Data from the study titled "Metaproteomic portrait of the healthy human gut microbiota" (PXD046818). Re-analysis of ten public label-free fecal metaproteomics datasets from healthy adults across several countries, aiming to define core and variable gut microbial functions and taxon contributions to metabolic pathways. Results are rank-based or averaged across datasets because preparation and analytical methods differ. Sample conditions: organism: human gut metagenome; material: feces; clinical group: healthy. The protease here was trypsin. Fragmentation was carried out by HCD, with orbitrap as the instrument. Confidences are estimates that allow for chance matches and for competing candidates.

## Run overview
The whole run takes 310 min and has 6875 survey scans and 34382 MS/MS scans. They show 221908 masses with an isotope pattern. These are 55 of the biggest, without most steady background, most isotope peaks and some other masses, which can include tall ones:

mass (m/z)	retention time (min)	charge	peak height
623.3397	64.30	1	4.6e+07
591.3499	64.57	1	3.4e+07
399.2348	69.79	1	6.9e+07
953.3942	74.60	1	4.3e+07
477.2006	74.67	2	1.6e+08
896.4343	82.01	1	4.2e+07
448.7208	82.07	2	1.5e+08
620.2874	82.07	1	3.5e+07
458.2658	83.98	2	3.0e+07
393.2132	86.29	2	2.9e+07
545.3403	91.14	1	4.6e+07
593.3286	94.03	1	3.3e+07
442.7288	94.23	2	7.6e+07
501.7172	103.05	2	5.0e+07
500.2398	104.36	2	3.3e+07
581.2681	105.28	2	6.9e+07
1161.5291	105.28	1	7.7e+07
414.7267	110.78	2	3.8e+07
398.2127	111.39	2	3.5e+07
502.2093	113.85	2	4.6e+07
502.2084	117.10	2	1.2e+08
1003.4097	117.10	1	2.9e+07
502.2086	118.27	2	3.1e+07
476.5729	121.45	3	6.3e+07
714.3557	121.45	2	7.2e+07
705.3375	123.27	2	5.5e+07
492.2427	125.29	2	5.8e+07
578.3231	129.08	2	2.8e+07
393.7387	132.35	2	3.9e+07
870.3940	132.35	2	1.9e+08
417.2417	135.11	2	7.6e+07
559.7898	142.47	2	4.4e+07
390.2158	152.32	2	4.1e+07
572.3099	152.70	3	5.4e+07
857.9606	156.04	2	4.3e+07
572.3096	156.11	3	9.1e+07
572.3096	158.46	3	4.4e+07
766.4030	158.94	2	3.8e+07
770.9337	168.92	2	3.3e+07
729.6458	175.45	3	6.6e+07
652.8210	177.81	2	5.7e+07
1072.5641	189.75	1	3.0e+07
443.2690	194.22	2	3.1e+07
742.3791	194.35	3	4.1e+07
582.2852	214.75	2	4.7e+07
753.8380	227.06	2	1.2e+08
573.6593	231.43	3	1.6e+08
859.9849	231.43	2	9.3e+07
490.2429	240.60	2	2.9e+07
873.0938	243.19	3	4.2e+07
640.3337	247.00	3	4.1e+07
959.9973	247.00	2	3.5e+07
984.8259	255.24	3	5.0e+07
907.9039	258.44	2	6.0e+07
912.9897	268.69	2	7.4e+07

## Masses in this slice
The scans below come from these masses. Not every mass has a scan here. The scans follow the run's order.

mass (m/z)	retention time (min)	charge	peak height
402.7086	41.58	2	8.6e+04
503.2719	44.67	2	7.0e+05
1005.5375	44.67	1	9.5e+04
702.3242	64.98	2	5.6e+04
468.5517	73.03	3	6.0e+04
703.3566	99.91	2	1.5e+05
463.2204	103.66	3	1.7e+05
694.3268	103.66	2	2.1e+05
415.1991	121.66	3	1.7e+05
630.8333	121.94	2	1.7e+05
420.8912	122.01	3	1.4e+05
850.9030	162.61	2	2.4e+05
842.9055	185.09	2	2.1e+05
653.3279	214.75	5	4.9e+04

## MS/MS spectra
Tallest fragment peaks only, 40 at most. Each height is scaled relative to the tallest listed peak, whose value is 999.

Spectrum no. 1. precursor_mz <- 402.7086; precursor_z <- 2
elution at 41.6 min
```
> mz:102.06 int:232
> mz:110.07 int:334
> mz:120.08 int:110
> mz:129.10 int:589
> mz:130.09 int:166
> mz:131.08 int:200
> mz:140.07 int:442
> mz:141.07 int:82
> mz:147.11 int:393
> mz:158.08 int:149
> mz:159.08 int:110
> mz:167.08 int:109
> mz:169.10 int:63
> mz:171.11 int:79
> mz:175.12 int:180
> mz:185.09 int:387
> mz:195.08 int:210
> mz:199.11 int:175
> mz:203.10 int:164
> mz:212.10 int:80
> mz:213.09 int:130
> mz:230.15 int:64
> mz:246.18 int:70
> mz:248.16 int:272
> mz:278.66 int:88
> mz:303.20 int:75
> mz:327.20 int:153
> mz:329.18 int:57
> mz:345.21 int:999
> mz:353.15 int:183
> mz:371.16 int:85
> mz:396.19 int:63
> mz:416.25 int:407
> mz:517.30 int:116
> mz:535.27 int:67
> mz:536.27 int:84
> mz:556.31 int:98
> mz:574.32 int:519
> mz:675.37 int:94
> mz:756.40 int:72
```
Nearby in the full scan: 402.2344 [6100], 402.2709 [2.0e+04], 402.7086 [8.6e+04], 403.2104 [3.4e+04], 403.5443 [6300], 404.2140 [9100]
Peaks accounted for:
y_1 +K: 147.11
y_5: 574.32
y_1-H2O: 129.10
y_1-NH3: 130.09
y_5-H2O: 556.31
y_5-H2O(2+): 278.66
b_2-H2O: 213.09
a_2: 203.10
immonium E: 102.06
Putative peptide: TEQDALK, probability 30%; else TEKPSDK, probability 20%; else TEGELQK, probability 10%

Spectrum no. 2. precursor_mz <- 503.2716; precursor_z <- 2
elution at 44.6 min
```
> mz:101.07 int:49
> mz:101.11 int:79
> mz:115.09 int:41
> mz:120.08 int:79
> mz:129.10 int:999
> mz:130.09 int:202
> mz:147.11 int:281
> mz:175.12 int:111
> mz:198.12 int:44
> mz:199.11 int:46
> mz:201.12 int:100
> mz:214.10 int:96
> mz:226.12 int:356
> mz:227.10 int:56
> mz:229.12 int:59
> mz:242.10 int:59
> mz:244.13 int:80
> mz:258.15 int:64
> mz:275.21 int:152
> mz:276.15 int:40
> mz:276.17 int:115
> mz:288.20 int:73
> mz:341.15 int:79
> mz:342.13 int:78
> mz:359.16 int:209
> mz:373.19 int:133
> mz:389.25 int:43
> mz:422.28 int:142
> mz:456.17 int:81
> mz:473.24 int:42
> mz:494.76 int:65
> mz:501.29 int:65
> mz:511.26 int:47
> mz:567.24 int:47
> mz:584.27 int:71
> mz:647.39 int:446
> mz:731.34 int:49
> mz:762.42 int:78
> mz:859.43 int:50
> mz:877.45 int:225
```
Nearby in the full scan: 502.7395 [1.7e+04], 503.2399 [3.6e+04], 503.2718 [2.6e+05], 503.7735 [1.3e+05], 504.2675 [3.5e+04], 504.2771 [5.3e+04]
Peaks accounted for:
y_1 +K: 147.11
y_2 +K: 275.21
y_3 +F: 422.28
y_5 +PQ: 647.39
y_6 +D: 762.42
y_7 +D: 877.45
b_2 +KD: 244.13
b_3 +D: 359.16
b_5 +PQ: 584.27
b_6 +F: 731.34
b_7 +K: 859.43
y_1-H2O: 129.10
y_1-NH3: 130.09
b_2-H2O: 226.12
b_2-NH3: 227.10
b_3-H2O: 341.15
b_3-NH3: 342.13
b_5-NH3: 567.24
a_1: 101.11
precursor-NH3(2+): 494.76
internal FK: 276.17
internal PQF: 373.19
internal DDPQ: 456.17
internal PQFK: 501.29
immonium Q: 101.07
immonium F: 120.08
Putative peptide: KDDPQFKK, probability 99%

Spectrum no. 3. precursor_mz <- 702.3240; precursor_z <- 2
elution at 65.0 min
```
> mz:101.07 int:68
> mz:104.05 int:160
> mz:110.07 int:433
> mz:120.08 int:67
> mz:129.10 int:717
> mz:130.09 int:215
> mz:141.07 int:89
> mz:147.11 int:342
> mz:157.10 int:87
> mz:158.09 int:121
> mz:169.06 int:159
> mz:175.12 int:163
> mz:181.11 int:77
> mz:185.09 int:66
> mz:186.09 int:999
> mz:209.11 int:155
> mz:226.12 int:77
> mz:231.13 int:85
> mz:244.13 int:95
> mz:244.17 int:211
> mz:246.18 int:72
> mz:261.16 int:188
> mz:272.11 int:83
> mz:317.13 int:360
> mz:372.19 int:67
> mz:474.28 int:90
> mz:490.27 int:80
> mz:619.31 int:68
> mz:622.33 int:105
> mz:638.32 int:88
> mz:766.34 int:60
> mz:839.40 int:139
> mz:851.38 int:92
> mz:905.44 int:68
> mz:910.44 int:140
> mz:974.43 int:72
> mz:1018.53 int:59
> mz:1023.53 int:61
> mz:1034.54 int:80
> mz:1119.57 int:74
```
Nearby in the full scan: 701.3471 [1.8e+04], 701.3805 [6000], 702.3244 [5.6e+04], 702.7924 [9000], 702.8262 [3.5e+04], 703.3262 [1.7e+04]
Peaks accounted for:
y_1 +K: 147.11
y_2 +N: 261.16
y_4 +TQ: 490.27
y_5 +E: 619.31
y_6 +M[Oxidation]: 766.34
y_8 +AH: 974.43
b_2 +AN: 186.09
b_3 +M: 317.13
b_6 +LAH: 638.32
y_1-H2O: 129.10
y_1-NH3: 130.09
y_2-NH3: 244.13
y_3-NH3: 372.19
y_7-CH4SO: 839.40
y_8-CH4SO: 910.44
y_9-CH4SO: 1023.53
b_2-NH3: 169.06
a_2: 158.09
internal AH-CO: 181.11
internal AH: 209.11
immonium Q: 101.07
immonium M: 104.05
immonium H: 110.07
Putative peptide: ANMLAHM[Oxidation]ETQNK, probability 99%

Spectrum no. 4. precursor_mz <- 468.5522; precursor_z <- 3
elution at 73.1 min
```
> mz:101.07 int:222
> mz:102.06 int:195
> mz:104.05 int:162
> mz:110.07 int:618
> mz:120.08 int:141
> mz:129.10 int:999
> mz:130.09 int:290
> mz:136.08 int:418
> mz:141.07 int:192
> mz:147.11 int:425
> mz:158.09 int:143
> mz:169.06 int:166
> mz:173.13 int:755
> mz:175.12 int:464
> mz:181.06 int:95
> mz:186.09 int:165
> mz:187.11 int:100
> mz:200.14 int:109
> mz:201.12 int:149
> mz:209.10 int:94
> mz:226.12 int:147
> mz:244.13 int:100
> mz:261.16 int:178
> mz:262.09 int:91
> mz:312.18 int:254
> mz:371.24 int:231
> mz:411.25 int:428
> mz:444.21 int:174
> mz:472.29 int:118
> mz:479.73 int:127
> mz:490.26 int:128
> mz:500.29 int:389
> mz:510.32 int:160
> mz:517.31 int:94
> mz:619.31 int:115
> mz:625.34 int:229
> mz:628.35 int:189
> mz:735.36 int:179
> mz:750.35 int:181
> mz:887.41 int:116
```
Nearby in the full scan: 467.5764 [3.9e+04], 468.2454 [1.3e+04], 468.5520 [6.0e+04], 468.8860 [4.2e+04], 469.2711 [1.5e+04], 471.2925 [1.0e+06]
Same neutral mass as scan 3, in a different charge state, but 8 min later. A modification may sit on another residue here, which would move the fragments between the two sites. Shared peaks include scan 3's b_2, y_1, y_2, y_4 and y_5.
Peaks accounted for:
y_1 +K: 147.11
y_2 +N: 261.16
y_4 +TQ: 490.26
y_5 +E: 619.31
y_6 +M: 750.35
y_7 +H: 887.41
y_7(2+): 444.21
y_8(2+) +A: 479.73
b_2 +AN: 186.09
y_1-H2O: 129.10
y_1-NH3: 130.09
y_2-NH3: 244.13
b_2-NH3: 169.06
a_2: 158.09
immonium Q: 101.07
immonium E: 102.06
immonium M: 104.05
immonium H: 110.07
Putative peptide: ANM[Oxidation]LAHMETQNK, probability 99%

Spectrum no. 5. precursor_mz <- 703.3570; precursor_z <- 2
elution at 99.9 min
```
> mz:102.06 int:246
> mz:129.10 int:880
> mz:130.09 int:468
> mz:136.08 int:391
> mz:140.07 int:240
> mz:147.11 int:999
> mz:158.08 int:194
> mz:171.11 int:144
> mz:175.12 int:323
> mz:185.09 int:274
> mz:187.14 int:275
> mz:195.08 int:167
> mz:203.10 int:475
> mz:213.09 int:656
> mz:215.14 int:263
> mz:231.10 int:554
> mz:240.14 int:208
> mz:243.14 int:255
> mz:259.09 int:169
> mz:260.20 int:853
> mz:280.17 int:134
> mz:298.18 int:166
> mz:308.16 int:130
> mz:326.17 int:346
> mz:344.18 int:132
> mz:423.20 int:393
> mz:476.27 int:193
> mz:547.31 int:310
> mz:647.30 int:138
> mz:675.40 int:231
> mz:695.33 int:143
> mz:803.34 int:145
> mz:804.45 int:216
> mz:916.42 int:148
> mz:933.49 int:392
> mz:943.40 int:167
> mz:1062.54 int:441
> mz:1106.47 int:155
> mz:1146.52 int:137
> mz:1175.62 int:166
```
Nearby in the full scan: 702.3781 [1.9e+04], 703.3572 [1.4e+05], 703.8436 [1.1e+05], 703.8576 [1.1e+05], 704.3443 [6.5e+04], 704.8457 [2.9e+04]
Peaks accounted for:
y_1 +K: 147.11
y_2 +I: 260.20
y_4 +TD: 476.27
y_5 +A: 547.31
y_6 +K: 675.40
y_7 +E: 804.45
y_8 +E: 933.49
y_9 +E: 1062.54
y_10 +L: 1175.62
b_2 +ET: 231.10
b_3 +L: 344.18
b_10: 1146.52
y_1-H2O: 129.10
y_1-NH3: 130.09
b_2-H2O: 213.09
b_3-H2O: 326.17
a_1: 102.06
a_2: 203.10
internal TL-CO: 187.14
internal TL: 215.14
internal LE: 243.14
internal EE: 259.09
Putative peptide: ETLEEEKATDIK, probability 99%

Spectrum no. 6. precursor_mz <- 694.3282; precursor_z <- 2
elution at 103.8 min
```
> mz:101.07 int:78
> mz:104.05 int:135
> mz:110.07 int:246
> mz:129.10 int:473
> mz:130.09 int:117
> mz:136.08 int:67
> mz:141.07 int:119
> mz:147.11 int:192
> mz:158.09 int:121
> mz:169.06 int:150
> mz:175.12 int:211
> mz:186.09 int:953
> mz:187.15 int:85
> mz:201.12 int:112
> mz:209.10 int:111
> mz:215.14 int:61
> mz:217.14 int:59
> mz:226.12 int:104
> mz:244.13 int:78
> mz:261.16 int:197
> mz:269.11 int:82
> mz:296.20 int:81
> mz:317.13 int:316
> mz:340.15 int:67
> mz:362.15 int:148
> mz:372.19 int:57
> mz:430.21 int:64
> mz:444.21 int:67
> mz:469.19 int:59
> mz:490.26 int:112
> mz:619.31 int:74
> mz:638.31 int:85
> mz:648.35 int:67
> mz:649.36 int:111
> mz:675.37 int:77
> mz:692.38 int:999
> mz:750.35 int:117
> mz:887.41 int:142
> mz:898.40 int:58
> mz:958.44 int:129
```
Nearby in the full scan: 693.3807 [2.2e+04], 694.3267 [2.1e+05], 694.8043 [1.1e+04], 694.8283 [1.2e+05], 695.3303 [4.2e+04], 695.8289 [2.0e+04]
Against scan 3, the neutral mass is about 15.99 Da lighter. The peaks in common include that scan's b_2, b_3, b_6, y_1, y_2, y_4 and y_5. Moved by the same mass: that scan's y_6 to 750.35, y_8 to 958.44.
Peaks accounted for:
y_1 +K: 147.11
y_2 +N: 261.16
y_4 +TQ: 490.26
y_5 +E: 619.31
y_6 +M: 750.35
y_7 +H: 887.41
y_7(2+): 444.21
y_8 +A: 958.44
b_2 +AN: 186.09
b_3 +M: 317.13
b_4 +L: 430.21
b_6 +AH: 638.31
b_8 +ME: 898.40
y_1-H2O: 129.10
y_1-NH3: 130.09
y_2-NH3: 244.13
y_3-NH3: 372.19
b_2-NH3: 169.06
a_2: 158.09
internal AH: 209.10
internal HM: 269.11
internal AHM: 340.15
internal AHME: 469.19
immonium Q: 101.07
immonium M: 104.05
immonium H: 110.07
Putative peptide: ANMLAHMETQNK, probability 99%

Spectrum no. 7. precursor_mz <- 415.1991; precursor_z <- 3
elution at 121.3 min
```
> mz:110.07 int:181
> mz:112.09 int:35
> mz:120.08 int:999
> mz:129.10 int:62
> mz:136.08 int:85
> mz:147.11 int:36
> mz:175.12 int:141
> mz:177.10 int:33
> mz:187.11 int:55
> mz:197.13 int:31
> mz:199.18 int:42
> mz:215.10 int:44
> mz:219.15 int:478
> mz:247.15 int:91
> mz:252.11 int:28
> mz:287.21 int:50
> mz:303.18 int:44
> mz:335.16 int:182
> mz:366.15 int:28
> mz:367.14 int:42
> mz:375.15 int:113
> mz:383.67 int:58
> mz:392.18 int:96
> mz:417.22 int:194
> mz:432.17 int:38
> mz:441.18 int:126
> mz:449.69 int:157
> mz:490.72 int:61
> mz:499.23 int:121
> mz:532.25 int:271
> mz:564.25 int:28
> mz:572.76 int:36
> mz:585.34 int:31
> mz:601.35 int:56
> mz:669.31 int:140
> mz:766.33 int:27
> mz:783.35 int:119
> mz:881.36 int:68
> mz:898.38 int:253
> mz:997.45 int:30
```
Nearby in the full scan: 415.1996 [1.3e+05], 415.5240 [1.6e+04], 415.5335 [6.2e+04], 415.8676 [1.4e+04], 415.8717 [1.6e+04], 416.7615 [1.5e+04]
Peaks accounted for:
y_1 +R: 175.12
y_2 +Q: 303.18
y_3 +N: 417.22
y_4 +D: 532.25
y_5 +H: 669.31
y_5(2+): 335.16
y_6 +N: 783.35
y_6(2+): 392.18
y_7 +D: 898.38
y_7(2+): 449.69
y_8 +V: 997.45
y_8(2+): 499.23
y_9(2+) +F: 572.76
b_2 +VF: 247.15
y_6-NH3: 766.33
y_6-NH3(2+): 383.67
y_7-NH3: 881.36
y_7-NH3(2+): 441.18
y_8-NH3(2+): 490.72
y_9-NH3(2+): 564.25
a_2: 219.15
internal VD-CO: 187.11
internal VD: 215.10
internal NH: 252.11
internal DNH: 367.14
immonium H: 110.07
immonium R-NH3: 112.09
immonium F: 120.08
Putative peptide: VFVDNHDNQR, probability 99%

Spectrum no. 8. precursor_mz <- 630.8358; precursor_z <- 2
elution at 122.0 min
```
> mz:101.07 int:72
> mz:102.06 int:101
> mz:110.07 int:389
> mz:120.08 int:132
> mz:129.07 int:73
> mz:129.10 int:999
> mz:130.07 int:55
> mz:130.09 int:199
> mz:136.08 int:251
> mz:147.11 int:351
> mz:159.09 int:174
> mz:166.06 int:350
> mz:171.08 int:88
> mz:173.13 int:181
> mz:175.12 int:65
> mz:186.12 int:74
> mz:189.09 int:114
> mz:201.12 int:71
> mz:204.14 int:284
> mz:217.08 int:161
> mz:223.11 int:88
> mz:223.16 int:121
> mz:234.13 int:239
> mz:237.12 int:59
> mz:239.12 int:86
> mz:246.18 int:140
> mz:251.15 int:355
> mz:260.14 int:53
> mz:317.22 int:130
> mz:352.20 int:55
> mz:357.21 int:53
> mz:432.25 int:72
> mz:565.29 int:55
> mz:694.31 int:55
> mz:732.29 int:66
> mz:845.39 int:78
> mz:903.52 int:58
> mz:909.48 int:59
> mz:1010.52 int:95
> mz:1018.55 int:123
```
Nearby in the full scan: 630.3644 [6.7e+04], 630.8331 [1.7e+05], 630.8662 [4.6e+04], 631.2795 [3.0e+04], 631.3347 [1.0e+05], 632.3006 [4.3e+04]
Peaks accounted for:
y_1 +K: 147.11
y_2 +G: 204.14
y_3 +L: 317.22
y_8: 909.48
y_9 +T: 1010.52
b_2 +IH: 251.15
b_3 +T: 352.20
b_7: 845.39
y_1-H2O: 129.10
y_1-NH3: 130.09
y_2-H2O: 186.12
y_10-H2O(2+): 565.29
a_2: 223.16
immonium E: 102.06
immonium H: 110.07
immonium Y: 136.08
Putative peptide: IHTSYENVLGK, probability 99%

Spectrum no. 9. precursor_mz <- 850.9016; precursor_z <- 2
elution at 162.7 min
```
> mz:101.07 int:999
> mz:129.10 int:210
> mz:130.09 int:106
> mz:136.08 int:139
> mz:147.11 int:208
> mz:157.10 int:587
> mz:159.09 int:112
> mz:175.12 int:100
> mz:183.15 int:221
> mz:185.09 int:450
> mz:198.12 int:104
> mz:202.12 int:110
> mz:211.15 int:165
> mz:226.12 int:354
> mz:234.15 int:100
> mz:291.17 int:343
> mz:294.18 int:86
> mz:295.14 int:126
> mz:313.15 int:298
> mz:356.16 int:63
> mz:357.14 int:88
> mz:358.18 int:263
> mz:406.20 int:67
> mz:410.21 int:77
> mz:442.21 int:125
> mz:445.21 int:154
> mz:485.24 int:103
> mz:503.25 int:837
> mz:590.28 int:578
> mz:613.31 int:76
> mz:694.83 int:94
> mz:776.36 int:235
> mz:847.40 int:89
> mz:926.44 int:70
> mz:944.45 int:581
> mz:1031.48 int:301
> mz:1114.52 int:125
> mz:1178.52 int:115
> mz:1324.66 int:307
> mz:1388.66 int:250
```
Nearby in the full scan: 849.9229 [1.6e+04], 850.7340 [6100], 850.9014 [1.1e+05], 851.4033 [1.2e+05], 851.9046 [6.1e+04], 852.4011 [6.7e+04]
Peaks accounted for:
y_1 +K: 147.11
y_2 +S: 234.15
y_3 +G: 291.17
y_4 +D: 406.20
y_5 +P: 503.25
y_6 +S: 590.28
y_7 +W: 776.36
y_8 +A: 847.40
y_9 +P: 944.45
y_10 +S: 1031.48
y_11 +M[Oxidation]: 1178.52
y_13 +PL: 1388.66
y_13(2+): 694.83
b_2 +SP: 185.09
b_3 +Q: 313.15
b_4 +P: 410.21
y_1-H2O: 129.10
y_1-NH3: 130.09
y_5-H2O: 485.24
y_9-H2O: 926.44
y_11-CH4SO: 1114.52
y_13-CH4SO: 1324.66
b_3-H2O: 295.14
a_2: 157.10
internal PL-CO: 183.15
internal PQ-CO: 198.12
internal PL: 211.15
internal PQ: 226.12
internal PLM[Oxidation]: 358.18
internal SPAW: 442.21
internal PLM[Oxidation]S: 445.21
internal PLM[Oxidation]SPA: 613.31
immonium Q: 101.07
immonium W: 159.09
Putative peptide: SPQPLM[Oxidation]SPAWSPDGSK, probability 99%

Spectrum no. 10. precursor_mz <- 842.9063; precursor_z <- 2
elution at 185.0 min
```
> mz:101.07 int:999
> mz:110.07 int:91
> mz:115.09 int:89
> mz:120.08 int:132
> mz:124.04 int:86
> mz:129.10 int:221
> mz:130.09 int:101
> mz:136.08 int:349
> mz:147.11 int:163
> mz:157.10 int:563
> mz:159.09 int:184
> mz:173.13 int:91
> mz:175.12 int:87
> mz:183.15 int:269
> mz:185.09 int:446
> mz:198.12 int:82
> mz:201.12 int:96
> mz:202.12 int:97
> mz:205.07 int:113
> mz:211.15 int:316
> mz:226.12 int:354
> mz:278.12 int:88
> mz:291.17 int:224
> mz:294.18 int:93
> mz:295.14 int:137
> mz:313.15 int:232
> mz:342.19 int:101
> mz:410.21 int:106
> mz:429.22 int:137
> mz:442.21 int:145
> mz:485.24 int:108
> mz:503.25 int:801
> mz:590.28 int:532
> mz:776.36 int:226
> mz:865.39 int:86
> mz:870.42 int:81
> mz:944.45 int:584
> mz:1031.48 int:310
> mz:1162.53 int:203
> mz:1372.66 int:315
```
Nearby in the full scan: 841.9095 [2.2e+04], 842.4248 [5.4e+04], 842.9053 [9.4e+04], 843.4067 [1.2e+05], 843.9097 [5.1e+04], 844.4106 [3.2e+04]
Against scan 9, this peptide measures about 15.99 Da lighter. Recurring here: that scan's b_4, y_1, y_3, y_5, y_6, y_7, y_9 and y_10. Shifted by that mass: that scan's y_11 to 1162.53, y_13 to 1372.66.
Peaks accounted for:
y_1 +K: 147.11
y_3 +GS: 291.17
y_5 +PD: 503.25
y_6 +S: 590.28
y_7 +W: 776.36
y_9 +PA: 944.45
y_10 +S: 1031.48
y_11 +M: 1162.53
y_13 +PL: 1372.66
b_2 +SP: 185.09
b_3 +Q: 313.15
b_4 +P: 410.21
y_1-H2O: 129.10
y_1-NH3: 130.09
y_5-H2O: 485.24
b_3-H2O: 295.14
a_2: 157.10
internal PL-CO: 183.15
internal PQ-CO: 198.12
internal PL: 211.15
internal PQ: 226.12
internal PLM: 342.19
internal PLMS: 429.22
internal SPAW: 442.21
immonium Q: 101.07
immonium W: 159.09
Putative peptide: SPQPLMSPAWSPDGSK, probability 99%

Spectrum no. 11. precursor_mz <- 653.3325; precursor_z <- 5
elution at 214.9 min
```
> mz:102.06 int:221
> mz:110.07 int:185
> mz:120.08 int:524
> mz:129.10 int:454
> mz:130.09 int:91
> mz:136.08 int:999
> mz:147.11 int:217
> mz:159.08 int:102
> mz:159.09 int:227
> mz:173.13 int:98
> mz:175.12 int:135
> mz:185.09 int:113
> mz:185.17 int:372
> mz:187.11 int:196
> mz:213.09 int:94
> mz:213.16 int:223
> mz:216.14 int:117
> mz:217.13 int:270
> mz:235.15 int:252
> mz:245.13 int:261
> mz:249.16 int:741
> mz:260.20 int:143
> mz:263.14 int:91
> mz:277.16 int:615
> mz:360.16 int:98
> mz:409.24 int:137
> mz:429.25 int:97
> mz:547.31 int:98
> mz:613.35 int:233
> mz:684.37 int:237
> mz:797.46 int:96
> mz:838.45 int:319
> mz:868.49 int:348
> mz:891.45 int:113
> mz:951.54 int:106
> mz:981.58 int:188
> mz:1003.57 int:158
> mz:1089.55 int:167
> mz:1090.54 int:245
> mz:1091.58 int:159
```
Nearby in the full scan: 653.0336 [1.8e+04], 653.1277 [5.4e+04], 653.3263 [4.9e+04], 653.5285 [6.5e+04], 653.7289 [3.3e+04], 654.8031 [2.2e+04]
Peaks accounted for:
y_2 +KL: 260.20
y_5 +AES: 547.31
y_6 +H: 684.37
y_7 +I: 797.46
y_8 +A: 868.49
y_9 +I: 981.58
y_11(2+) +PF: 613.35
y_11(3+): 409.24
b_2 +IY: 277.16
a_2: 249.16
internal SA: 159.08
internal DP-CO: 185.09
internal VS: 187.11
internal DP: 213.09
internal SK: 216.14
internal PF-CO: 217.13
internal YV-CO: 235.15
internal PF: 245.13
internal YV: 263.14
internal DPF: 360.16
internal PFIA: 429.25
immonium E: 102.06
immonium H: 110.07
immonium F: 120.08
immonium Y: 136.08
Putative peptide: IYVSDDGKAHFSISNSAEDPFIAIHAESKL at M+1, probability 85%

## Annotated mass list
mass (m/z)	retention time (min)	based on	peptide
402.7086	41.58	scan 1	TEQDALK (only a guess)
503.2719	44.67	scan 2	KDDPQFKK
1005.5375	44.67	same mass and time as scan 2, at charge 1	KDDPQFKK
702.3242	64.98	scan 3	ANMLAHM[Oxidation]ETQNK
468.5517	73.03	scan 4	ANM[Oxidation]LAHMETQNK
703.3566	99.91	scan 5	ETLEEEKATDIK
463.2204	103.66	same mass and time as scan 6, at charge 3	ANMLAHMETQNK
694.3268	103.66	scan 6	ANMLAHMETQNK
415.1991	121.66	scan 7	VFVDNHDNQR
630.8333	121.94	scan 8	IHTSYENVLGK
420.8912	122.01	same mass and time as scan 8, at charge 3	IHTSYENVLGK
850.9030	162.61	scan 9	SPQPLM[Oxidation]SPAWSPDGSK
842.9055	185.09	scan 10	SPQPLMSPAWSPDGSK
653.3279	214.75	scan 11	IYVSDDGKAHFSISNSAEDPFIAIHAESKL at M+1